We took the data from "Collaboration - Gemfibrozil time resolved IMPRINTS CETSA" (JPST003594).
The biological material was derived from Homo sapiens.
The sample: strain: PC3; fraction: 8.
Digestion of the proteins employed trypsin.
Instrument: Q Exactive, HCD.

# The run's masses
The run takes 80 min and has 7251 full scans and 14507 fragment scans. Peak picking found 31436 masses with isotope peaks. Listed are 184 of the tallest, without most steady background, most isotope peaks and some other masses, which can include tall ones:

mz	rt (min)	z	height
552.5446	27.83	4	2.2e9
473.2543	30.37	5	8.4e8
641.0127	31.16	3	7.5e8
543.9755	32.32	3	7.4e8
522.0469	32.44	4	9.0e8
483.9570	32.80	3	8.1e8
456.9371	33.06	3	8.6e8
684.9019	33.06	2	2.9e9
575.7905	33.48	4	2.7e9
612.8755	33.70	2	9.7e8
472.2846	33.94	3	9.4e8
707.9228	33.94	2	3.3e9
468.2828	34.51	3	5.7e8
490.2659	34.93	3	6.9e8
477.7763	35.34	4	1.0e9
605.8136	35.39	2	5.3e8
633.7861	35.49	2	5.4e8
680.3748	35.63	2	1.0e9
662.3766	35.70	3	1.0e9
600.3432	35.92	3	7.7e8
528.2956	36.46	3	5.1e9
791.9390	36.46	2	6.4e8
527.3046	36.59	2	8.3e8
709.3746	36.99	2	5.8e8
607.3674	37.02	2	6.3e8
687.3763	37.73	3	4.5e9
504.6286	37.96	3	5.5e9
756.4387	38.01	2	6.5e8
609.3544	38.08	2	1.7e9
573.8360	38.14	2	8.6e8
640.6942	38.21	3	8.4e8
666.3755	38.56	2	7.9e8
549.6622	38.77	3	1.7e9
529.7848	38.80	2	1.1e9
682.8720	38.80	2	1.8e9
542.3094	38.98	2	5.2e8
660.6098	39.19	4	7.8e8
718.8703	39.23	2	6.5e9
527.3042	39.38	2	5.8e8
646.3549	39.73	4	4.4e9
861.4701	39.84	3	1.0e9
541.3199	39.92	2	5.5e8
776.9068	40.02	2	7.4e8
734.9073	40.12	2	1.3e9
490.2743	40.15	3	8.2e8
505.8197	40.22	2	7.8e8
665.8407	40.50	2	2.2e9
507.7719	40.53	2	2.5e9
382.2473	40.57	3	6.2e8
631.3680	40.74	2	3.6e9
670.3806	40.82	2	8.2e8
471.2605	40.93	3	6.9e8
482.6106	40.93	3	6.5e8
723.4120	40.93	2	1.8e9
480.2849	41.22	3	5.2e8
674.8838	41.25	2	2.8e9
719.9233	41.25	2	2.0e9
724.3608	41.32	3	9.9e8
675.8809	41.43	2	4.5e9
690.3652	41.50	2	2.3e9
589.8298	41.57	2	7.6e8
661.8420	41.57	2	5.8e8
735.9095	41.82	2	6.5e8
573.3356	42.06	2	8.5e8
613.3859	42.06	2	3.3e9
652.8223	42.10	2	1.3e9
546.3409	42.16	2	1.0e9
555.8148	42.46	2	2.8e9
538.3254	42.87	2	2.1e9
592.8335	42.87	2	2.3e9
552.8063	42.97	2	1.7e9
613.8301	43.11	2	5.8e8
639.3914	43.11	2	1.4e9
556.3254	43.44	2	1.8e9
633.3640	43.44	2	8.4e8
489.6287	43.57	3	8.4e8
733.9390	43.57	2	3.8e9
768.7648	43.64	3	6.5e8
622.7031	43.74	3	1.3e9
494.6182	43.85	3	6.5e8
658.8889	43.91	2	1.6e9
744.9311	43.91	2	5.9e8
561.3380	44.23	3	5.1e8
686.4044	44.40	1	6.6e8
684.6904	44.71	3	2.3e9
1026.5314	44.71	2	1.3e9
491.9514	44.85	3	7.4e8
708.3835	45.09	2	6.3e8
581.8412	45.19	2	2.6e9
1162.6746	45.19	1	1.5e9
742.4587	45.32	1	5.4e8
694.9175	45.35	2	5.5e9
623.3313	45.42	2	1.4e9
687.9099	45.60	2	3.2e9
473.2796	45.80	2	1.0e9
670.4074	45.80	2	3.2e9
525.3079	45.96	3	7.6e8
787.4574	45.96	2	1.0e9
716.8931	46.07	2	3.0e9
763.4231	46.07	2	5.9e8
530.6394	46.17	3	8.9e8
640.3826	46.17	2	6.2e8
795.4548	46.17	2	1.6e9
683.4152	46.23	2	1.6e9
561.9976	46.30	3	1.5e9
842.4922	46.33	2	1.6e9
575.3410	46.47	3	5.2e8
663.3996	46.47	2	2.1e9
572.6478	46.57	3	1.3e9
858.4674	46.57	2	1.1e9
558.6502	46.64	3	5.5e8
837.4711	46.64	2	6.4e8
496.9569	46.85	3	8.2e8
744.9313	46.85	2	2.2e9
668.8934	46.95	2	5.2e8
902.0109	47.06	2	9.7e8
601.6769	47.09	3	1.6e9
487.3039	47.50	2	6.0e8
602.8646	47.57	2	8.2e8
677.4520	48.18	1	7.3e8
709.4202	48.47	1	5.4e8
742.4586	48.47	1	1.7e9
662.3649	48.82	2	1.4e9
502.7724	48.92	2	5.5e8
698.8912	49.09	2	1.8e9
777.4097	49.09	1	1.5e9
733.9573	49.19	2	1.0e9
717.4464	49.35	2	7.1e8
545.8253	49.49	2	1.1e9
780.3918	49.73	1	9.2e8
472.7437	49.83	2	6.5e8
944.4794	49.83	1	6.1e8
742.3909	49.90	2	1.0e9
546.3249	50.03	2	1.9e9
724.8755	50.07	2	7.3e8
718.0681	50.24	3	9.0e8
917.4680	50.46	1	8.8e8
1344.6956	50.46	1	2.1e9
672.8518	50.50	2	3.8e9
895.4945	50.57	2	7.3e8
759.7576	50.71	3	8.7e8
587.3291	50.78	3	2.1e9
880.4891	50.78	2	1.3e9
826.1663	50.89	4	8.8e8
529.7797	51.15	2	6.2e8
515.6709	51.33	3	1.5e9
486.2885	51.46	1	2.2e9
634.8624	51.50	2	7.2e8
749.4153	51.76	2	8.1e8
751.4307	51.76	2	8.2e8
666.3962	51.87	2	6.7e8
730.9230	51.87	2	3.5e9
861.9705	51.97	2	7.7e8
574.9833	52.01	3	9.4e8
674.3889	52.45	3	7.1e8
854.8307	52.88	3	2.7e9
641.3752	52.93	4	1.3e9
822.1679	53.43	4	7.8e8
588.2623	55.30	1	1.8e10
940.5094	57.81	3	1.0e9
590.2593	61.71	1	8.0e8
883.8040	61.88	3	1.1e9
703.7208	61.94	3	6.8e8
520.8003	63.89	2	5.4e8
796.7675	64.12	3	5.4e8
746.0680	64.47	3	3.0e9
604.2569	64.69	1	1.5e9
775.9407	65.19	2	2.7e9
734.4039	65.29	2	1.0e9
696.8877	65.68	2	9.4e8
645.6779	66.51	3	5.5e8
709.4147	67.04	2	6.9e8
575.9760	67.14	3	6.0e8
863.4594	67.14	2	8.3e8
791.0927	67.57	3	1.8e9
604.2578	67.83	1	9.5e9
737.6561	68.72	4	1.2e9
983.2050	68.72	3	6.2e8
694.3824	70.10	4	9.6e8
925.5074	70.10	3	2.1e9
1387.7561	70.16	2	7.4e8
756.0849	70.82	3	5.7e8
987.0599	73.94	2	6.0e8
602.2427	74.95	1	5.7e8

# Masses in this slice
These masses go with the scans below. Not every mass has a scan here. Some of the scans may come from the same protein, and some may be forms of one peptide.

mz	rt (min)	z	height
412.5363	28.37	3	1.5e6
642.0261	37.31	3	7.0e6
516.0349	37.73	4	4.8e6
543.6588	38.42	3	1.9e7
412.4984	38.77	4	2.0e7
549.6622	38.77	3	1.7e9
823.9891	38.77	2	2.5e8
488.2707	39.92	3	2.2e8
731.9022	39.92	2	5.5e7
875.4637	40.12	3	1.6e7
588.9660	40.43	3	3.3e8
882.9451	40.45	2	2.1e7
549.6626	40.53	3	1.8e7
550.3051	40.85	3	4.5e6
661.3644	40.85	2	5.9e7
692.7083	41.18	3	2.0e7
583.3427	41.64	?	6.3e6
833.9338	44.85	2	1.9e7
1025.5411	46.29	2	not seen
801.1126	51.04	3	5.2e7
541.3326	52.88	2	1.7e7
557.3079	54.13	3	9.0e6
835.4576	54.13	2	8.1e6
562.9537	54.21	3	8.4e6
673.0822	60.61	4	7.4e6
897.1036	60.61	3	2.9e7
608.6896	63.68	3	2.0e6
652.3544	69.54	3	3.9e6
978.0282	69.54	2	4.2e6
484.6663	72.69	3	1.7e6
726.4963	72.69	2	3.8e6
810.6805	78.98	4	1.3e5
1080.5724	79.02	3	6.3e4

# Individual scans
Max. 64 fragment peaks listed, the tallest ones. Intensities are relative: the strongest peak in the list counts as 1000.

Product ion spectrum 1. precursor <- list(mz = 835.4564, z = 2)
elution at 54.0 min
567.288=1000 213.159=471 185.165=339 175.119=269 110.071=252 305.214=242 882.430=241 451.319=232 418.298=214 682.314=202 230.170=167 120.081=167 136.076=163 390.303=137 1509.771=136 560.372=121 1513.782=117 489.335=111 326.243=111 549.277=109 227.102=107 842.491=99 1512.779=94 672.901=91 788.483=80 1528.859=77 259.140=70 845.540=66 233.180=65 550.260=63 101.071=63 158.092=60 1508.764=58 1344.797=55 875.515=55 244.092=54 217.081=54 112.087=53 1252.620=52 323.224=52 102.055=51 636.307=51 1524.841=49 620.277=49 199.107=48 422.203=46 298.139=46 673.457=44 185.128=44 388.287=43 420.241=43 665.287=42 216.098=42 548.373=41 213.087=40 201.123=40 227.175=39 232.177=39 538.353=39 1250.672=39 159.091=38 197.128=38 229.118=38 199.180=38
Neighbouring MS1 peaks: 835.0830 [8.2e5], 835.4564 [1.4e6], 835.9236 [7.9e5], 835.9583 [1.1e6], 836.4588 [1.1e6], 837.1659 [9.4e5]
Peptide candidates:
  [+304.2071]-IAAIDSLN[+0.9840]QYTR: 99%
Assignments:
mz,ion
101.071,immonium Q
112.087,immonium R-NH3
136.076,immonium Y
158.092,y_1-NH3
175.119,y_1
185.128,internal AI
201.123,internal SL
216.098,internal N[+0.9840]Q-CO
229.118,internal ID
244.092,internal N[+0.9840]Q
259.140,y_2-NH3
305.214,cleaved tag
390.303,a_1
418.298,b_1
422.203,y_3-NH3
489.335,b_2
549.277,y_4-H2O
550.260,y_4-NH3
560.372,b_3
567.288,y_4
665.287,y_5-NH3
673.457,b_4
682.314,y_5
788.483,b_5
875.515,b_6
882.430,y_7
1252.620,y_11

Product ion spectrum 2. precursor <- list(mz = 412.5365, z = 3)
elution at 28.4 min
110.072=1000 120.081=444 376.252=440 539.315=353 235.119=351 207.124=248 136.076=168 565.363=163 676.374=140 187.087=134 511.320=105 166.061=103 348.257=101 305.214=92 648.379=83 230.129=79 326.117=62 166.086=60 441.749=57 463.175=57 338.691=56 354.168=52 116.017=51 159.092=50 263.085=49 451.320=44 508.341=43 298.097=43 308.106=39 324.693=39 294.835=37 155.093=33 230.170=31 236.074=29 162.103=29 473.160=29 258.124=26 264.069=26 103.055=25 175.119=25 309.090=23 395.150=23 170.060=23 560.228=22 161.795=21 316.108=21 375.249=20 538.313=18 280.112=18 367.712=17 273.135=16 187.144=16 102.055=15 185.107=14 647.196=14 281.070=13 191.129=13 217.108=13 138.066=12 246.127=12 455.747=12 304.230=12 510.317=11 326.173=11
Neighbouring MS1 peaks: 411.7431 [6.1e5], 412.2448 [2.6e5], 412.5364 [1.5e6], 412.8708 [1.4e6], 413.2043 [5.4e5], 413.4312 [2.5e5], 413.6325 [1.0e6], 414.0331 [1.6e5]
Peptide candidates:
  [+304.2071]-AYHPHC[+57.0215]F: 98%
Assignments:
mz,ion
110.072,immonium H
120.081,immonium F
136.076,immonium Y
166.086,y_1
207.124,internal HP-CO
235.119,internal HP
298.097,internal HC[+57.0215]
305.214,cleaved tag
308.106,y_2-H2O
326.117,y_2
338.691,b_3^2
348.257,a_1
376.252,b_1
395.150,internal PHC[+57.0215]
455.747,b_5^2
463.175,y_3
511.320,a_2
539.315,b_2
560.228,y_4
648.379,a_3
676.374,b_3

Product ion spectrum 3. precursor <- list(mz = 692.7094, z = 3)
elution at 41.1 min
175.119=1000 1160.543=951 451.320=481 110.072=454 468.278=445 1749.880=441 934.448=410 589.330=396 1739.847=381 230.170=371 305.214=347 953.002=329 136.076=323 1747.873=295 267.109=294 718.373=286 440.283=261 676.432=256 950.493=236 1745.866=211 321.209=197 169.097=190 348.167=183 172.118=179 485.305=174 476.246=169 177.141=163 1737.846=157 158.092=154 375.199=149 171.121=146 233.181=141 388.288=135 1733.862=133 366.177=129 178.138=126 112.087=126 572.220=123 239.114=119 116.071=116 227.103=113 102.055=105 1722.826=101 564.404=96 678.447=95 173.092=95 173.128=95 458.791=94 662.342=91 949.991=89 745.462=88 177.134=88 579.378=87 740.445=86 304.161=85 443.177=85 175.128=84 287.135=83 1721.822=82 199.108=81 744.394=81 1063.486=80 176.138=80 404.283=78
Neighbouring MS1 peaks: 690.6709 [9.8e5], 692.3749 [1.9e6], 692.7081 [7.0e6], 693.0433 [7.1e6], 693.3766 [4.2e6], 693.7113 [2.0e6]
Peptide candidates:
  [+304.2071]-YK[+304.2071]P[+15.9949]ESEELTAER: 25%
Assignments:
mz,ion
102.055,immonium E
112.087,immonium R-NH3
136.076,immonium Y
158.092,y_1-NH3
175.119,y_1
287.135,y_2-NH3
304.161,y_2
305.214,cleaved tag
375.199,y_3
440.283,a_1
468.278,b_1
476.246,y_4
589.330,y_5
718.373,y_6
744.394,b_7^2
934.448,y_8
1063.486,y_9

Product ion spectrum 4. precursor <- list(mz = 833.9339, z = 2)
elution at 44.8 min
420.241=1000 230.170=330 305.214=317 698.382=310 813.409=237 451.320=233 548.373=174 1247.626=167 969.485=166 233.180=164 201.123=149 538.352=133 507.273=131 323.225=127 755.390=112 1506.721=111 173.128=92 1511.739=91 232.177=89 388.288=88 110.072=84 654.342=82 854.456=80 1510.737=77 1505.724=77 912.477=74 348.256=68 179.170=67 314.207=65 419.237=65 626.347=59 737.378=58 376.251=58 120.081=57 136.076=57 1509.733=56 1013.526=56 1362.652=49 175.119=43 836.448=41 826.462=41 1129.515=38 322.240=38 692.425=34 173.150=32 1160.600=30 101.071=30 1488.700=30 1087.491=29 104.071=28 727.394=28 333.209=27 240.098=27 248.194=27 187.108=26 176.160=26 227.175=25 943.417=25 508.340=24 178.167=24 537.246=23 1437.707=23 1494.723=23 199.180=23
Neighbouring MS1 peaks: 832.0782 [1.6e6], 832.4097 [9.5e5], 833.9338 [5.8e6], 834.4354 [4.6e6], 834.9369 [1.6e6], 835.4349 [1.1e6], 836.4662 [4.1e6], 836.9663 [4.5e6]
Peptide candidates:
  [+304.2071]-SPHLDDC[+57.0215]SK[+304.2071]: 35%
Assignments:
mz,ion
110.072,immonium H
305.214,cleaved tag
451.320,y_1
538.352,y_2
626.347,b_3
698.382,y_3
813.409,y_4
836.448,b_5-H2O
854.456,b_5
969.485,b_6
1129.515,b_7

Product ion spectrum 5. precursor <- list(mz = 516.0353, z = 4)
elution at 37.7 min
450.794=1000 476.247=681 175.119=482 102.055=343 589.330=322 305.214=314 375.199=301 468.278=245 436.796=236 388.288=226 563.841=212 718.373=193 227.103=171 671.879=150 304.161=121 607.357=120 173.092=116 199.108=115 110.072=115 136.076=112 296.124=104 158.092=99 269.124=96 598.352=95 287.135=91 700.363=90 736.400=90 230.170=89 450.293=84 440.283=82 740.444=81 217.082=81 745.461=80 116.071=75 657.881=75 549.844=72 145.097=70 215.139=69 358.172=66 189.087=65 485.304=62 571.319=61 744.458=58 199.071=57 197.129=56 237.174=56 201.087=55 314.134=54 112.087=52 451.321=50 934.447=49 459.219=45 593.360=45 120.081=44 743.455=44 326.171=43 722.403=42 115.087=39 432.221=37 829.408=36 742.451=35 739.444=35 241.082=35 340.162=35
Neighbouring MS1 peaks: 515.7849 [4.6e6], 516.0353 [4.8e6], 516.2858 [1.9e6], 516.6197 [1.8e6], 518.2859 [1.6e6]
Peptide candidates:
  [+304.2071]-YK[+304.2071]PESEELTAER picked at isotope +1: 99%
Assignments:
mz,ion
102.055,immonium E
112.087,immonium R-NH3
136.076,immonium Y
145.097,internal TA-CO
158.092,y_1-NH3
173.092,internal TA
175.119,y_1
189.087,internal ES-CO
197.129,internal LT-H2O
199.071,internal ES-H2O
199.108,internal PE-CO
201.087,internal AE
215.139,internal LT
217.082,internal ES
227.103,internal PE
287.135,y_2-NH3
296.124,internal PES-H2O
304.161,y_2
305.214,cleaved tag
314.134,internal PES
358.172,y_3-NH3
375.199,y_3
440.283,a_1
450.794,b_2^2
459.219,y_4-NH3
468.278,b_1
476.247,y_4
563.841,b_4^2
571.319,y_5-H2O
589.330,y_5
598.352,b_5-H2O^2
607.357,b_5^2
671.879,b_6^2
700.363,y_6-H2O
718.373,y_6
736.400,b_7^2
829.408,y_7-H2O
934.447,y_8

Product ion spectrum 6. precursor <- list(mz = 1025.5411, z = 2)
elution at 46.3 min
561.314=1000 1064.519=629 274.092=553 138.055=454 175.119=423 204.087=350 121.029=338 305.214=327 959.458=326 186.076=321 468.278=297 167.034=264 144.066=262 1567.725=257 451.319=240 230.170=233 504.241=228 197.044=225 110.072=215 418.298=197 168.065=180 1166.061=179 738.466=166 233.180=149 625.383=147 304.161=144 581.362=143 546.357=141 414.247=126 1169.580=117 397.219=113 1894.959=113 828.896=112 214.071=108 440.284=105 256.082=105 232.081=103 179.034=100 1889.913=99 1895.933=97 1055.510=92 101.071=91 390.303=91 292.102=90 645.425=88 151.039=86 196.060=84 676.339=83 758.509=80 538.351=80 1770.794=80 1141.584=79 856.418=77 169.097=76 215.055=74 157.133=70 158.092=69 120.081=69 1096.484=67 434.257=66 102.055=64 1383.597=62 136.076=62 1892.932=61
Peptide candidates: no confident match

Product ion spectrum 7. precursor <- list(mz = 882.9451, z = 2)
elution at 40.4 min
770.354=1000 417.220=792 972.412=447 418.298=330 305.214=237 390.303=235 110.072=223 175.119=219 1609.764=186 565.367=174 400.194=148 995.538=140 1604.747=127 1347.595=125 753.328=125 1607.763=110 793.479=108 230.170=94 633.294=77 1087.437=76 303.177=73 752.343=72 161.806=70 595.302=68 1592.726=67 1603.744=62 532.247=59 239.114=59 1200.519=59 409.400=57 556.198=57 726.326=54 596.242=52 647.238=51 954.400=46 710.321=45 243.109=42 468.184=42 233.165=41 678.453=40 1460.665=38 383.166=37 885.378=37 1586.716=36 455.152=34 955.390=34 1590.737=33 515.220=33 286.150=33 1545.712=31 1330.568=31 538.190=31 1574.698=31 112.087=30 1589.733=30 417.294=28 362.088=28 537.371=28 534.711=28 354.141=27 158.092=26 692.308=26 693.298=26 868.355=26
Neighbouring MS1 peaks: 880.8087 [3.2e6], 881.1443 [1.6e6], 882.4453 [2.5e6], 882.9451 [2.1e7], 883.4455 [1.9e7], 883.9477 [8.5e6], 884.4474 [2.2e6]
Peptide candidates:
  [+304.2071]-IFIDSDHTDNQR: 99%
Assignments:
mz,ion
110.072,immonium H
112.087,immonium R-NH3
158.092,y_1-NH3
175.119,y_1
239.114,internal HT
243.109,internal NQ
286.150,y_2-NH3
303.177,y_2
305.214,cleaved tag
354.141,internal DHT
390.303,a_1
400.194,y_3-NH3
417.220,y_3
418.298,b_1
455.152,internal DSDH
468.184,internal HTDN
515.220,y_4-NH3
532.247,y_4
537.371,a_2
565.367,b_2
633.294,y_5
678.453,b_3
752.343,y_6-H2O
753.328,y_6-NH3
770.354,y_6
793.479,b_4
868.355,y_7-NH3
885.378,y_7
954.400,y_8-H2O
955.390,y_8-NH3
972.412,y_8
995.538,b_6
1087.437,y_9
1200.519,y_10
1330.568,y_11-NH3
1347.595,y_11

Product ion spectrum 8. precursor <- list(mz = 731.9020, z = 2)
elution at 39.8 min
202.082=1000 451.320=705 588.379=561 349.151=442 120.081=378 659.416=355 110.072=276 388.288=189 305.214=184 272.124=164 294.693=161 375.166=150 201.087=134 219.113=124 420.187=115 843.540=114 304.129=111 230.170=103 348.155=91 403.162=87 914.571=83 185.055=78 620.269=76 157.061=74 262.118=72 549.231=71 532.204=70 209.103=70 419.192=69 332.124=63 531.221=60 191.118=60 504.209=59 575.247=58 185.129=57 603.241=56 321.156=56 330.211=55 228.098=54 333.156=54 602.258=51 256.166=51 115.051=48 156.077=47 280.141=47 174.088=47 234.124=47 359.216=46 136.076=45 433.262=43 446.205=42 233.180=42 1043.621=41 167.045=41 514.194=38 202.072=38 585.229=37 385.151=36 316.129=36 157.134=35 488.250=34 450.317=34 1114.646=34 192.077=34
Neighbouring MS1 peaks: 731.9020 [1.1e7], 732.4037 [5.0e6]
Peptide candidates:
  SNFAEALAAHK[+304.2071]: 99%
Assignments:
mz,ion
110.072,immonium H
120.081,immonium F
157.134,internal AL-CO
174.088,a_2
185.055,b_2-NH3
185.129,internal AL
191.118,internal FA-CO
201.087,internal AE
202.082,b_2
209.103,internal AH
219.113,internal FA
234.124,internal NF-CO
256.166,internal ALA
262.118,internal NF
272.124,internal AEA
280.141,internal AAH
305.214,cleaved tag
321.156,a_3
332.124,b_3-NH3
333.156,internal NFA
348.155,internal FAE
349.151,b_3
403.162,b_4-NH3
419.192,internal FAEA
420.187,b_4
451.320,y_1
531.221,b_5-H2O
532.204,b_5-NH3
549.231,b_5
588.379,y_2
602.258,b_6-H2O
603.241,b_6-NH3
620.269,b_6
659.416,y_3
843.540,y_5
914.571,y_6
1043.621,y_7
1114.646,y_8

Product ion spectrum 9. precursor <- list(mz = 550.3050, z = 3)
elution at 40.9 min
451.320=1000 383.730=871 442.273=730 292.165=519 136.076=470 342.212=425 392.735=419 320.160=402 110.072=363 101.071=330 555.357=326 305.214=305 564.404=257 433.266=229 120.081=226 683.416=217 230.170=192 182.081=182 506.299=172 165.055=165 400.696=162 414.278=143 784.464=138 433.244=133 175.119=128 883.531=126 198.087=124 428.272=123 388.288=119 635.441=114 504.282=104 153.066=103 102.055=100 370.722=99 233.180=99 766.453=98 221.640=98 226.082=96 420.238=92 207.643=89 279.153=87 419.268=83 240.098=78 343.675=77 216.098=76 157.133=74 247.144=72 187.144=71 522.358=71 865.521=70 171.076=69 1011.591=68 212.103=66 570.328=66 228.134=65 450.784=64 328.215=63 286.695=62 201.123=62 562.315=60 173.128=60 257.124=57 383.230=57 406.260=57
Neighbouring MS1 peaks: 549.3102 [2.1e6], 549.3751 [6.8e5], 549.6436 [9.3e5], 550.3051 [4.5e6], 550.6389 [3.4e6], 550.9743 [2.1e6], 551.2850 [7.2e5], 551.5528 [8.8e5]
Peptide candidates:
  [+304.2071]-HLQTVQQNTIY: 99%
Assignments:
mz,ion
101.071,immonium Q
110.072,immonium H
136.076,immonium Y
173.128,internal TV-CO
182.081,y_1
198.087,internal NT-H2O
201.123,internal TV
216.098,internal NT
221.640,b_1^2
228.134,internal VQ
257.124,internal QQ
305.214,cleaved tag
342.212,b_3^2
383.730,b_4-H2O^2
392.735,b_4^2
414.278,a_1
433.266,b_5-H2O^2
442.273,b_1
506.299,b_6^2
555.357,b_2
570.328,b_7^2
683.416,b_3
766.453,b_4-H2O
784.464,b_4
865.521,b_5-H2O
883.531,b_5
1011.591,b_6

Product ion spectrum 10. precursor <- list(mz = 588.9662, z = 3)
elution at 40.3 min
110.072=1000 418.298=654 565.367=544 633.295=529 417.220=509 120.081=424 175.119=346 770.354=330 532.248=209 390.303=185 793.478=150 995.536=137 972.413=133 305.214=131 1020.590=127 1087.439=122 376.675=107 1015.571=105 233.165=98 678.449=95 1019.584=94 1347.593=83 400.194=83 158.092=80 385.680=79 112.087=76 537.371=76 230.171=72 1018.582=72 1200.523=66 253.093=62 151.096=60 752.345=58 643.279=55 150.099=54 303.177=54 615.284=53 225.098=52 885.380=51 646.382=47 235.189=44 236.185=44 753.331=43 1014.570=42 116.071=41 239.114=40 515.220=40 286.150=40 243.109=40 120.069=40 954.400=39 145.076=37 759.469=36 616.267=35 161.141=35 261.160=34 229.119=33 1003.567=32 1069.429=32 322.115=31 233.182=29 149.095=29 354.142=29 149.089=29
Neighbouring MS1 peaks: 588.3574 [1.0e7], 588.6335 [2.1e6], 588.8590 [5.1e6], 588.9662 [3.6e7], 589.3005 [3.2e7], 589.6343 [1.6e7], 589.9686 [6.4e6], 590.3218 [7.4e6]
The same neutral mass as scan 7, at another charge and at about the same time. Recurring here: that scan's y_4, y_5, y_6, y_7, y_8, y_9, y_10 and y_11.
Peptide candidates:
  [+304.2071]-IFIDSDHTDNQR: 99%
Assignments:
mz,ion
110.072,immonium H
112.087,immonium R-NH3
120.081,immonium F
158.092,y_1-NH3
175.119,y_1
225.098,internal DH-CO
229.119,internal ID
233.165,internal FI-CO
239.114,internal HT
243.109,internal NQ
253.093,internal DH
261.160,internal FI
286.150,y_2-NH3
303.177,y_2
305.214,cleaved tag
354.142,internal DHT
376.675,y_6-H2O^2
385.680,y_6^2
390.303,a_1
400.194,y_3-NH3
417.220,y_3
418.298,b_1
515.220,y_4-NH3
532.248,y_4
537.371,a_2
565.367,b_2
615.284,y_5-H2O
616.267,y_5-NH3
633.295,y_5
678.449,b_3
752.345,y_6-H2O
753.331,y_6-NH3
770.354,y_6
793.478,b_4
885.380,y_7
954.400,y_8-H2O
972.413,y_8
995.536,b_6
1069.429,y_9-H2O
1087.439,y_9
1200.523,y_10
1347.593,y_11

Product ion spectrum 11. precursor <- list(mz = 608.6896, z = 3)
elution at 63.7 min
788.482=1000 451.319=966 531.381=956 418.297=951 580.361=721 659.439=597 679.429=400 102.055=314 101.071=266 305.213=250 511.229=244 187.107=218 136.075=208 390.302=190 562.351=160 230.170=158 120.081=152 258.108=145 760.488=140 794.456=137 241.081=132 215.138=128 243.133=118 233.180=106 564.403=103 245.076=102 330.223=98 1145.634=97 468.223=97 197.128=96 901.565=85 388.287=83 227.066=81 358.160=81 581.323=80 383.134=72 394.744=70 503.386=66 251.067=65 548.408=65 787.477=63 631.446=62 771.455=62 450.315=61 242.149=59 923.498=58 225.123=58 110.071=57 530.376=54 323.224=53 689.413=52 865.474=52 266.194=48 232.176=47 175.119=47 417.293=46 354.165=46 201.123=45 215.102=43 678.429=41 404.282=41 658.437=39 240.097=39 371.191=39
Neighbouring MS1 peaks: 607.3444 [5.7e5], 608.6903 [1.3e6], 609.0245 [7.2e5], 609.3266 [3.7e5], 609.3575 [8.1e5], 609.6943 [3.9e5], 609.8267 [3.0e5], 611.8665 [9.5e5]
Peptide candidates:
  [+304.2071]-LIQELEDVEK[+304.2071]: 99%
Assignments:
mz,ion
101.071,immonium Q
102.055,immonium E
187.107,internal DV-CO
215.102,internal DV
215.138,internal EL-CO
225.123,internal EL-H2O
227.066,internal ED-H2O
240.097,internal QE-H2O
242.149,internal IQ
243.133,internal EL
245.076,internal ED
258.108,internal QE
305.213,cleaved tag
358.160,internal LED
371.191,internal IQE
390.302,a_1
418.297,b_1
451.319,y_1
503.386,a_2
531.381,b_2
562.351,y_2-H2O
580.361,y_2
631.446,a_3
659.439,b_3
679.429,y_3
760.488,a_4
771.455,b_4-NH3
788.482,b_4
794.456,y_4
901.565,b_5
923.498,y_5
1145.634,b_7

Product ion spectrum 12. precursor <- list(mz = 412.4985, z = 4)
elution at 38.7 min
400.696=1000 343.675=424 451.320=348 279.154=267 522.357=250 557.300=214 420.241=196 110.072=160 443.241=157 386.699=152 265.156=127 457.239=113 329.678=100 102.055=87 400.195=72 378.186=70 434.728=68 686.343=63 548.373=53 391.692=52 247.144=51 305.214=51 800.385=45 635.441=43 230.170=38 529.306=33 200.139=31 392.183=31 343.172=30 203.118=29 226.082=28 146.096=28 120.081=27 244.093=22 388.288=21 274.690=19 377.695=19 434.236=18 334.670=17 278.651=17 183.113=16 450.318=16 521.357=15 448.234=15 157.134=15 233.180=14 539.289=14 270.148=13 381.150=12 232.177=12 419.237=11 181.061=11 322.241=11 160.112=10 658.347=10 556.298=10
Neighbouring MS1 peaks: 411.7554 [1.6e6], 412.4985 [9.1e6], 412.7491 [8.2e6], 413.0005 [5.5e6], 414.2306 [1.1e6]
Peptide candidates:
  [+304.2071]-DHENIVIAK[+304.2071]: 99%
Assignments:
mz,ion
102.055,immonium E
110.072,immonium H
226.082,internal EN-H2O
244.093,internal EN
270.148,b_2-H2O^2
279.154,b_2^2
305.214,cleaved tag
334.670,b_3-H2O^2
343.675,b_3^2
381.150,internal HEN
391.692,b_4-H2O^2
392.183,b_4-NH3^2
400.696,b_4^2
420.241,b_1
448.234,b_5-H2O^2
451.320,y_1
457.239,b_5^2
522.357,y_2
529.306,a_2
539.289,b_2-H2O
557.300,b_2
635.441,y_3
658.347,a_3
686.343,b_3
800.385,b_4

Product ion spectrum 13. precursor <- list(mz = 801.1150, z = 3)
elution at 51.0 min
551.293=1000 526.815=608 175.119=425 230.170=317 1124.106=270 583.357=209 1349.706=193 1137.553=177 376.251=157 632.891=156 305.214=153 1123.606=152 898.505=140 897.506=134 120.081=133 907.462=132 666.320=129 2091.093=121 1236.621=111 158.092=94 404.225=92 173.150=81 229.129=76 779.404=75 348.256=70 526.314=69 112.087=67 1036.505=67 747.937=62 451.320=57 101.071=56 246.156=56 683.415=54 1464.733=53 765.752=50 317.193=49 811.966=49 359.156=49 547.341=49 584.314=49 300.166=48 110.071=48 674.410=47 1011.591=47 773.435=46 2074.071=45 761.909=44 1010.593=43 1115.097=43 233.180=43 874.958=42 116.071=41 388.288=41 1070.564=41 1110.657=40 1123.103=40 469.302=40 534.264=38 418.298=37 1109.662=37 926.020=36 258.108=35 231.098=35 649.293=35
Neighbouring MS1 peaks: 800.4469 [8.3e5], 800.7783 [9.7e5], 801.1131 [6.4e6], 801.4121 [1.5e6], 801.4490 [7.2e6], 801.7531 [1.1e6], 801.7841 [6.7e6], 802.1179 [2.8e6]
Peptide candidates:
  [+304.2071]-AK[+304.2071]EDIVTEQIDFSAAR: 99%
Assignments:
mz,ion
101.071,immonium Q
112.087,immonium R-NH3
120.081,immonium F
158.092,y_1-NH3
175.119,y_1
229.129,y_2-NH3
231.098,internal TE
246.156,y_2
258.108,internal EQ
300.166,y_3-NH3
305.214,cleaved tag
317.193,y_3
348.256,a_1
359.156,internal TEQ
376.251,b_1
404.225,y_4
469.302,b_3^2
526.815,b_4^2
534.264,y_5-NH3
551.293,y_5
583.357,b_5^2
632.891,b_6^2
649.293,y_6-NH3
666.320,y_6
674.410,b_7-H2O^2
683.415,b_7^2
747.937,b_8^2
779.404,y_7
811.966,b_9^2
907.462,y_8
926.020,b_11^2
1036.505,y_9
1137.553,y_10
1236.621,y_11
1349.706,y_12
1464.733,y_13

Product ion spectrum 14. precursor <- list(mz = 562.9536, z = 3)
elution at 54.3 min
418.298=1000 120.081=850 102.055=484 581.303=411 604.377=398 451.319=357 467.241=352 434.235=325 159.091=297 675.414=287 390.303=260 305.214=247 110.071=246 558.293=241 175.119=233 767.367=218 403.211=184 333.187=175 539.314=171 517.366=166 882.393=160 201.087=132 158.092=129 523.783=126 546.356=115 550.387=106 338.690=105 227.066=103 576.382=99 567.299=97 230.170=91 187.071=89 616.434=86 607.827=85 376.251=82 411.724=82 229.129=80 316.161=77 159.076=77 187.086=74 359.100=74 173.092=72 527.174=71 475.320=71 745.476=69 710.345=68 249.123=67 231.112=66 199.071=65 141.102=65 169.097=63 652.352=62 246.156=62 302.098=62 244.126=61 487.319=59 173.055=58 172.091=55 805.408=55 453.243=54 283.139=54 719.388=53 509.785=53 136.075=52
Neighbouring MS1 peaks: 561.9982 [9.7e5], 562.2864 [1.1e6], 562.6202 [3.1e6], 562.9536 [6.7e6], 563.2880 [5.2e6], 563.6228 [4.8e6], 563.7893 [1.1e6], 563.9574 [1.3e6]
Peptide candidates:
  [+304.2071]-LWAEDGEFTSAR picked at isotope +1: 99%
Assignments:
mz,ion
102.055,immonium E
120.081,immonium F
158.092,y_1-NH3
159.076,internal SA
159.091,immonium W
173.055,internal DG
173.092,internal AE-CO
175.119,y_1
187.071,internal GE
201.087,internal AE
229.129,y_2-NH3
231.112,internal FT-H2O
246.156,y_2
249.123,internal FT
302.098,internal EDG
305.214,cleaved tag
316.161,y_3-NH3
333.187,y_3
390.303,a_1
418.298,b_1
434.235,y_4
576.382,a_2
581.303,y_5
604.377,b_2
675.414,b_3
710.345,y_6
767.367,y_7
882.393,y_8

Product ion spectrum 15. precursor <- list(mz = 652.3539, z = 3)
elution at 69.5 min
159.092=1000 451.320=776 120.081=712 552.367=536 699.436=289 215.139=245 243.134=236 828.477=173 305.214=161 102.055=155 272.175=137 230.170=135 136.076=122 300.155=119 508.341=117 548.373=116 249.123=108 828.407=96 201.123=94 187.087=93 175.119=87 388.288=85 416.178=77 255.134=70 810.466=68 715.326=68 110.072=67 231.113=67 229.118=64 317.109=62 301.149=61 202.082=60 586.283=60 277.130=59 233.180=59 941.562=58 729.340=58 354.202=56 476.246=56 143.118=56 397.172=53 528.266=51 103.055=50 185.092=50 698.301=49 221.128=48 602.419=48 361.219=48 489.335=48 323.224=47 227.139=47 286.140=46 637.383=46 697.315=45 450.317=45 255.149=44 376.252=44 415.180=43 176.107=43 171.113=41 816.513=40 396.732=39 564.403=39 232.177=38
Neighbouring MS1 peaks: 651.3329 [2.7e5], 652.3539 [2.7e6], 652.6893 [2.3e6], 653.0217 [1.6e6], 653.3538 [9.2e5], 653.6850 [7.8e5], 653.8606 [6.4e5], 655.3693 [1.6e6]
Peptide candidates:
  IEGLDSNVWIEFTK[+304.2071]: 99%
Assignments:
mz,ion
102.055,immonium E
120.081,immonium F
143.118,internal GL-CO
159.092,immonium W
171.113,internal GL
201.123,internal LD-CO
202.082,internal SN
215.139,a_2
221.128,internal FT-CO
229.118,internal LD
231.113,internal FT-H2O
243.134,b_2
249.123,internal FT
286.140,internal GLD
300.155,b_3
301.149,internal SNV
305.214,cleaved tag
317.109,internal DSN
415.180,internal EGLD
416.178,internal DSNV
451.320,y_1
528.266,b_5
552.367,y_2
699.436,y_3
729.340,b_7
810.466,y_4-H2O
828.407,b_8
828.477,y_4
941.562,y_5

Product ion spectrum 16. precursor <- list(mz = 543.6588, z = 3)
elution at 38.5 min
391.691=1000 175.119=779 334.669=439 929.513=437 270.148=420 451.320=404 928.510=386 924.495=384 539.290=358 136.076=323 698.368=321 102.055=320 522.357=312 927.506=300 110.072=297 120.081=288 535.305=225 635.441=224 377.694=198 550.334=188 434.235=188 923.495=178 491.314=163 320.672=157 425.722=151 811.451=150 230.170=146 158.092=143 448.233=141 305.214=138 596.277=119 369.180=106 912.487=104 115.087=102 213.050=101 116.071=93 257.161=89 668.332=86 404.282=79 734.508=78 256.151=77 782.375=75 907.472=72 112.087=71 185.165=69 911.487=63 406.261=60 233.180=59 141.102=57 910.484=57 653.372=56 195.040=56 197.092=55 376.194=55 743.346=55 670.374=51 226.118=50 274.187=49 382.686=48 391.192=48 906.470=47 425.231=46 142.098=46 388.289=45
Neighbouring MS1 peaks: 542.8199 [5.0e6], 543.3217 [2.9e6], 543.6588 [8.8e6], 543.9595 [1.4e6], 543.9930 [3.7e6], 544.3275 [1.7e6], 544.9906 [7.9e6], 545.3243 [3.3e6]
Against scan 12, the neutral mass is about 18.01 Da lighter. Recurring here: that scan's y_1, y_2 and y_3. Moved by the same mass, divided by the ion's charge: that scan's b_2 to 539.290, b_2^2 to 270.148, b_3 to 668.332, b_3^2 to 334.669, b_4 to 782.375.
Peptide candidates:
  [+304.2071]-D[-18.0106]HENIVIAK[+304.2071]: 90%
Assignments:
mz,ion
102.055,immonium E
110.072,immonium H
270.148,b_2^2
305.214,cleaved tag
334.669,b_3^2
382.686,b_4-H2O^2
391.691,b_4^2
448.233,b_5^2
451.320,y_1
522.357,y_2
539.290,b_2
635.441,y_3
668.332,b_3
734.508,y_4
782.375,b_4

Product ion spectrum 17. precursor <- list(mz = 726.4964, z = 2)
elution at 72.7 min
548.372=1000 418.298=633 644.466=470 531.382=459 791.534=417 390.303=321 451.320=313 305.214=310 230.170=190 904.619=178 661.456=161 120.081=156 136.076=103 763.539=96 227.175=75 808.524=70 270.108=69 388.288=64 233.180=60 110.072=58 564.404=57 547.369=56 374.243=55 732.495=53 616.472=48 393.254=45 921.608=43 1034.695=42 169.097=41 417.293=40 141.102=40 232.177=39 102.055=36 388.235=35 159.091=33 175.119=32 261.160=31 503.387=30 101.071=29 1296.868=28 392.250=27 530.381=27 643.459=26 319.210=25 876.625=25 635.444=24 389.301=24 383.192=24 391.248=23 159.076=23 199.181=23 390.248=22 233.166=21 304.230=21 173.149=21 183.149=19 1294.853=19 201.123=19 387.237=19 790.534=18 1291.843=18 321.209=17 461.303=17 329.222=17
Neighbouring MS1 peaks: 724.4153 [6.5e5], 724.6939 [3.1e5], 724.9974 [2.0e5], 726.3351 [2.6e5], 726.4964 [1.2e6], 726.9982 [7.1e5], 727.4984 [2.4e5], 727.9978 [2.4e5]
Peptide candidates:
  [+304.2071]-ILLFLPK[+304.2071]: 99%
Assignments:
mz,ion
120.081,immonium F
199.181,internal LL-CO
227.175,internal LL
233.166,internal LF-CO
261.160,internal LF
305.214,cleaved tag
374.243,internal LLF
390.303,a_1
418.298,b_1
451.320,y_1
461.303,y_5^2
503.387,a_2
531.382,b_2
548.372,y_2
616.472,a_3
644.466,b_3
661.456,y_3
763.539,a_4
791.534,b_4
808.524,y_4
876.625,a_5
904.619,b_5
921.608,y_5
1034.695,y_6

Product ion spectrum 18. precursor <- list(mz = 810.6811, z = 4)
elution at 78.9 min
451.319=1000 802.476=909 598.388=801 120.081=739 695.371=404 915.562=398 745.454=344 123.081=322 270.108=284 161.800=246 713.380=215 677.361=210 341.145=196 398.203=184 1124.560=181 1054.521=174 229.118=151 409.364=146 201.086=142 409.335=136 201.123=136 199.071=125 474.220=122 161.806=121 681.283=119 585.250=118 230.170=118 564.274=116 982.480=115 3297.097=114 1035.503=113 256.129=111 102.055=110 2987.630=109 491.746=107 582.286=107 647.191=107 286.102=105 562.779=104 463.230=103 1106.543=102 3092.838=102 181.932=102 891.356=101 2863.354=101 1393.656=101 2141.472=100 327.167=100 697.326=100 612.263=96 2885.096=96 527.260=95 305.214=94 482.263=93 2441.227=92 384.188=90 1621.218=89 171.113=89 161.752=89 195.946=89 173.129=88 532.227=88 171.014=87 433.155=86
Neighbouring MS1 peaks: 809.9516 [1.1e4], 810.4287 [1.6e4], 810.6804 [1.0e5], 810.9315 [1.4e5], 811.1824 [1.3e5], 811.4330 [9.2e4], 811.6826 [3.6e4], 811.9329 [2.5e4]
Peptide candidates:
  TGPAATTLPDGAAAESLVESSEVAVIGFFK[+304.2071]: 90%
Assignments:
mz,ion
102.055,immonium E
120.081,immonium F
171.113,internal VA
173.129,internal SL-CO
201.086,internal AE
201.123,internal SL
229.118,internal VE
256.129,b_3
270.108,internal PDG
305.214,cleaved tag
327.167,b_4
341.145,internal PDGA
398.203,b_5
433.155,internal ESSE
451.319,y_1
582.286,b_7-H2O
598.388,y_2
695.371,b_8-H2O
713.380,b_8
745.454,y_3
802.476,y_4
915.562,y_5
982.480,b_11
1035.503,b_12-H2O
1106.543,b_13-H2O
1124.560,b_13
1393.656,b_16-H2O

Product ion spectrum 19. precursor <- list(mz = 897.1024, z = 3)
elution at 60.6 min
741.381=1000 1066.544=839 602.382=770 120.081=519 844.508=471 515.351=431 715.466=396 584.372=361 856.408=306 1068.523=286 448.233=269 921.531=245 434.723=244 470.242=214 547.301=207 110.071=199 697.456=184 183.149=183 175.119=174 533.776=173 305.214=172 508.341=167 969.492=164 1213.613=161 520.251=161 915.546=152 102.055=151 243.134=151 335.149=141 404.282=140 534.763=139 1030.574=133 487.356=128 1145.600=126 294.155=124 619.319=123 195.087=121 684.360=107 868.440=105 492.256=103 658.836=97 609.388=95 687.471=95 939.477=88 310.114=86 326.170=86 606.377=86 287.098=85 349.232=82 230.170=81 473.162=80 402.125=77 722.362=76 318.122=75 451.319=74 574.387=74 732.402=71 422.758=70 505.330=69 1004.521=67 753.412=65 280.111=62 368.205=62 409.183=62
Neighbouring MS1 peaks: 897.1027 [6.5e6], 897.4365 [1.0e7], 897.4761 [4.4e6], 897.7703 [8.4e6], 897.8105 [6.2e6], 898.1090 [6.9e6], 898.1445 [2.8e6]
Peptide candidates:
  [+304.2071]-PLSIEADDNGC[+57.0215]FPLDGHVLC[+57.0215]R: 99%
Assignments:
mz,ion
102.055,immonium E
110.071,immonium H
120.081,immonium F
175.119,y_1
195.087,internal GH
243.134,internal IE
287.098,internal DNG
294.155,internal GHV
305.214,cleaved tag
310.114,internal DGH
318.122,y_2-NH3
326.170,internal PLD
335.149,y_2
402.125,internal DDNG
409.183,internal DGHV
448.233,y_3
487.356,a_2
515.351,b_2
520.251,internal PLDGH
533.776,y_9^2
547.301,y_4
574.387,a_3
584.372,b_3-H2O
602.382,b_3
619.319,internal PLDGHV
684.360,y_5
687.471,a_4
697.456,b_4-H2O
715.466,b_4
741.381,y_6
844.508,b_5
856.408,y_7
915.546,b_6
969.492,y_8
1030.574,b_7
1066.544,y_9
1145.600,b_8
1213.613,y_10

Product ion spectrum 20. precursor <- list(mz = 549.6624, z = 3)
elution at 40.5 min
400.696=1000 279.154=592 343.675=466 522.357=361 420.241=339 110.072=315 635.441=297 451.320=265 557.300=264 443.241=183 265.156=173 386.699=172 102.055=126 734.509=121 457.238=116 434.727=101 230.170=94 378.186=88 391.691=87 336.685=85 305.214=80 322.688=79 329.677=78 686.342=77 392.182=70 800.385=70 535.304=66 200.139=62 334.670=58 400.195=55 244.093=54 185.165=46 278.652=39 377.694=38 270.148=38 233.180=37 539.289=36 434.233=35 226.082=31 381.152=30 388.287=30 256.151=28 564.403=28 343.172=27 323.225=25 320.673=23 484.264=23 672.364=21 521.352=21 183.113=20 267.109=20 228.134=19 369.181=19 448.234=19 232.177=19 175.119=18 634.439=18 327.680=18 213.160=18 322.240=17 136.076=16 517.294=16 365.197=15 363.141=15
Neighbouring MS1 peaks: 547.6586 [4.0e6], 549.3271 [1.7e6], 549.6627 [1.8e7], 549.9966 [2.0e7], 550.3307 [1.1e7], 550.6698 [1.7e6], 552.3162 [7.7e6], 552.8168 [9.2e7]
The same neutral mass as scan 12, in a different charge state, but 2 min later. Shared peaks include scan 12's b_3, b_3^2, b_4, b_4^2, b_5^2, y_1, y_2 and y_3.
Peptide candidates:
  [+304.2071]-DHENIVIAK[+304.2071]: 99%
Assignments:
mz,ion
102.055,immonium E
110.072,immonium H
185.165,internal IV-CO
200.139,internal NI-CO
213.160,internal IV
226.082,internal EN-H2O
228.134,internal NI
244.093,internal EN
267.109,internal HE
270.148,b_2-H2O^2
279.154,b_2^2
305.214,cleaved tag
334.670,b_3-H2O^2
343.675,b_3^2
363.141,internal HEN-H2O
381.152,internal HEN
391.691,b_4-H2O^2
392.182,b_4-NH3^2
400.696,b_4^2
420.241,b_1
448.234,b_5-H2O^2
451.320,y_1
457.238,b_5^2
522.357,y_2
539.289,b_2-H2O
557.300,b_2
635.441,y_3
686.342,b_3
734.509,y_4
800.385,b_4

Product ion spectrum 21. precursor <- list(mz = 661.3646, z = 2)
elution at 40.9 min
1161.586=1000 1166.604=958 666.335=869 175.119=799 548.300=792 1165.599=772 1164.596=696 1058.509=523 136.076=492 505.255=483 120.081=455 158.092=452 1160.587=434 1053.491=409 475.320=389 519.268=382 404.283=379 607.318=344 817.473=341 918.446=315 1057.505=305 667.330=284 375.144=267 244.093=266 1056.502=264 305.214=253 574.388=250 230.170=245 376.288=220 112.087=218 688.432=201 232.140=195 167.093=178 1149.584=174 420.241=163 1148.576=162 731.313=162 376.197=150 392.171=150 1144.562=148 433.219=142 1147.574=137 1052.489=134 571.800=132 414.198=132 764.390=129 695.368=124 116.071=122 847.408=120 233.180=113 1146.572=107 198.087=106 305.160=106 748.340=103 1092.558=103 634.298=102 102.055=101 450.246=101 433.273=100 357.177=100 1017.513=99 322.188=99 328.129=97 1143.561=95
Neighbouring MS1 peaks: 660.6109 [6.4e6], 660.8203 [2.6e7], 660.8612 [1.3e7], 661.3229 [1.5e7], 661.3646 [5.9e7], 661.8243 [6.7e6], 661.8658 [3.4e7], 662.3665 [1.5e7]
Peptide candidates:
  [+304.2071]-VAVNELC[+57.0215]GR: 99%
Assignments:
mz,ion
102.055,immonium E
112.087,immonium R-NH3
158.092,y_1-NH3
175.119,y_1
232.140,y_2
305.214,cleaved tag
357.177,internal NEL
375.144,y_3-NH3
376.288,a_1
392.171,y_3
404.283,b_1
414.198,internal AVNE
475.320,b_2
505.255,y_4
574.388,b_3
634.298,y_5
688.432,b_4
731.313,y_6-NH3
748.340,y_6
817.473,b_5
847.408,y_7
918.446,y_8

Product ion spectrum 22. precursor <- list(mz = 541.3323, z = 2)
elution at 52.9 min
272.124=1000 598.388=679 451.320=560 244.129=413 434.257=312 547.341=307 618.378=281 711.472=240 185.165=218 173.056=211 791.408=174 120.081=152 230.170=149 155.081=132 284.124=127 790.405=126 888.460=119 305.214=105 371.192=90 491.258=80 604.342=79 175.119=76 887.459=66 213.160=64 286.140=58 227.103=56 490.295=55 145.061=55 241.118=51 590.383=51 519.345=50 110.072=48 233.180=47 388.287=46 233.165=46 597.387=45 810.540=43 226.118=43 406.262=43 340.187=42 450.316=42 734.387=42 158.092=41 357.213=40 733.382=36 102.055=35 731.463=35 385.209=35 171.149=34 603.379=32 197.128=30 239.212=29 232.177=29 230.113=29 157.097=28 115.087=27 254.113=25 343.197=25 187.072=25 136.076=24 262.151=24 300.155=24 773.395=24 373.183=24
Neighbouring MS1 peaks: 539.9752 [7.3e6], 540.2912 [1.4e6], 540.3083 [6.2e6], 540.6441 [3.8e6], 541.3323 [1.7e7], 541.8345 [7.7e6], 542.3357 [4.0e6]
Peptide candidates:
  DGVVLFK[+304.2071]: 95%
Assignments:
mz,ion
120.081,immonium F
145.061,a_2
157.097,internal GV
173.056,b_2
185.165,internal VL-CO
213.160,internal VL
244.129,a_3
254.113,b_3-H2O
272.124,b_3
305.214,cleaved tag
343.197,a_4
371.192,b_4
451.320,y_1
598.388,y_2
711.472,y_3
810.540,y_4

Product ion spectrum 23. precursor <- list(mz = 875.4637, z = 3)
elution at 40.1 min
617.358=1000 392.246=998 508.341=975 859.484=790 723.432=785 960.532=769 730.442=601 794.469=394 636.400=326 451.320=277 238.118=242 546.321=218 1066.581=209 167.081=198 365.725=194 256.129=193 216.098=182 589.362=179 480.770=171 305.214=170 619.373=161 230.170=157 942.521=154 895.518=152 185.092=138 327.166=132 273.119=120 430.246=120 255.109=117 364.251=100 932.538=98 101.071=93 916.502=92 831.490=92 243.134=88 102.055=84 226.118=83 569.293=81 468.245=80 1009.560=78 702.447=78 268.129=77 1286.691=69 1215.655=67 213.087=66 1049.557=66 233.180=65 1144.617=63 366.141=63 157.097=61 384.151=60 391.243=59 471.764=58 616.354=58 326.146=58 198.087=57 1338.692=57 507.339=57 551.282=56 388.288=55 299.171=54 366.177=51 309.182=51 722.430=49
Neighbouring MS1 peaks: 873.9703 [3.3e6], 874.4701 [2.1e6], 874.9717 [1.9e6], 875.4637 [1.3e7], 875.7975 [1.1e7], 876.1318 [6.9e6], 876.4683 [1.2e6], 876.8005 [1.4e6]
Peptide candidates:
  [+304.2071]-SPGALETPSAAGSQGNTASQGK[+304.2071]: 99%
Assignments:
mz,ion
101.071,immonium Q
102.055,immonium E
157.097,internal PS-CO
167.081,internal PS-H2O
185.092,internal PS
198.087,internal SQ-H2O
216.098,internal SQ
226.118,internal PGA
238.118,internal PSA-H2O
243.134,internal LE
255.109,internal GSQ-H2O
256.129,internal PSA
273.119,internal GSQ
305.214,cleaved tag
327.166,internal PSAA
364.251,a_1
392.246,b_1
451.320,y_1
468.245,internal PGALE
508.341,y_2
546.321,b_3
569.293,internal PGALET
589.362,a_4
617.358,b_4
619.373,y_3-NH3
636.400,y_3
702.447,a_5
723.432,y_4
730.442,b_5
794.469,y_5
831.490,a_6
859.484,b_6
895.518,y_6
932.538,a_7
942.521,b_7-H2O
960.532,b_7
1009.560,y_7
1049.557,y_8-NH3
1066.581,y_8
1144.617,b_9
1215.655,b_10
1286.691,b_11
1338.692,y_11

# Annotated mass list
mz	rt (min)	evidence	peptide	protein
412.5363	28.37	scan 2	[+304.2071]-AYHPHC[+57.0215]F	ZYX (or a close relative)
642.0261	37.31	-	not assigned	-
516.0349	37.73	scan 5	[+304.2071]-YK[+304.2071]PESEELTAER picked at isotope +1	P4HB
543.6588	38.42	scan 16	[+304.2071]-D[-18.0106]HENIVIAK[+304.2071]	P4HB
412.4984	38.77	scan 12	[+304.2071]-DHENIVIAK[+304.2071]	P4HB
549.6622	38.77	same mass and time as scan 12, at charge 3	[+304.2071]-DHENIVIAK[+304.2071]	P4HB
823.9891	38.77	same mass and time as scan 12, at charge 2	[+304.2071]-DHENIVIAK[+304.2071]	P4HB
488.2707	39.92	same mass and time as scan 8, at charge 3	SNFAEALAAHK[+304.2071]	P4HB
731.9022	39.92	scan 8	SNFAEALAAHK[+304.2071]	P4HB
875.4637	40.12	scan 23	[+304.2071]-SPGALETPSAAGSQGNTASQGK[+304.2071]	PALM2AKAP2
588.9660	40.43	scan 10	[+304.2071]-IFIDSDHTDNQR	P4HB
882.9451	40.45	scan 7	[+304.2071]-IFIDSDHTDNQR	P4HB
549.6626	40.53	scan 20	[+304.2071]-DHENIVIAK[+304.2071]	P4HB
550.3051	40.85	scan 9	[+304.2071]-HLQTVQQNTIY	KYAT3
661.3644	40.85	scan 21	[+304.2071]-VAVNELC[+57.0215]GR	ZYX
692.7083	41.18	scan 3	[+304.2071]-YK[+304.2071]P[+15.9949]ESEELTAER (only a guess)	P4HB, if the peptide is right
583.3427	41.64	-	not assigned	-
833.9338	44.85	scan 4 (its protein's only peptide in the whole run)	[+304.2071]-SPHLDDC[+57.0215]SK[+304.2071] (only a guess)	CASP8AP2, if the peptide is right (rests on one peptide)
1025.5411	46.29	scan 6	not assigned	-
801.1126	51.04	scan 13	[+304.2071]-AK[+304.2071]EDIVTEQIDFSAAR	PALM2AKAP2
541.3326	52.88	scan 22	DGVVLFK[+304.2071]	P4HB
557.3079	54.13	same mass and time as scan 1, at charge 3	[+304.2071]-IAAIDSLN[+0.9840]QYTR	KYAT3
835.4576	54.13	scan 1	[+304.2071]-IAAIDSLN[+0.9840]QYTR	KYAT3
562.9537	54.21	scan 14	[+304.2071]-LWAEDGEFTSAR picked at isotope +1	PALM2AKAP2
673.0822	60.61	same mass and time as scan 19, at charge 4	[+304.2071]-PLSIEADDNGC[+57.0215]FPLDGHVLC[+57.0215]R	ZYX
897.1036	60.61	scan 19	[+304.2071]-PLSIEADDNGC[+57.0215]FPLDGHVLC[+57.0215]R	ZYX
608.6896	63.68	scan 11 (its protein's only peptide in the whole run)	[+304.2071]-LIQELEDVEK[+304.2071]	BECN1 (rests on one peptide)
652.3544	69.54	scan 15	IEGLDSNVWIEFTK[+304.2071]	KYAT3
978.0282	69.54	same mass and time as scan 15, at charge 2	IEGLDSNVWIEFTK[+304.2071]	KYAT3
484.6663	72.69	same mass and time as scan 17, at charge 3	[+304.2071]-ILLFLPK[+304.2071]	P4HB
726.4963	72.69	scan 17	[+304.2071]-ILLFLPK[+304.2071]	P4HB
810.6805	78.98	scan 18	TGPAATTLPDGAAAESLVESSEVAVIGFFK[+304.2071]	P4HB
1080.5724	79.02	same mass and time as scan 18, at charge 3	TGPAATTLPDGAAAESLVESSEVAVIGFFK[+304.2071]	P4HB

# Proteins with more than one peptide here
- Scans 1, 9 and 15: 3 peptides of Kynurenine--oxoglutarate transaminase 3 (KYAT3, Q6YP21). These scans cover residues 45-58, 88-99 and 301-311 of its 454 residues.
- Scans 2, 19 and 21: 3 peptides of Zyxin (ZYX, Q15942). These scans cover residues 378-386, 462-468 and 543-563 of its 572 residues. 1 of the peptides could also come from a close relative.
- Scans 5, 7, 8, 10, 12, 16, 17, 18, 20 and 22: 7 peptides of Protein disulfide-isomerase (P4HB, P07237). These scans cover residues 32-42, 133-162, 201-207, 257-263, 289-300, 327-338 and 416-424 of its 508 residues. Scan 3 may belong here too.
- Scans 13, 14 and 23: 3 peptides of PALM2-AKAP2 fusion protein (PALM2AKAP2, Q9Y2D5). These scans cover residues 543-558, 624-645 and 661-672 of its 1103 residues.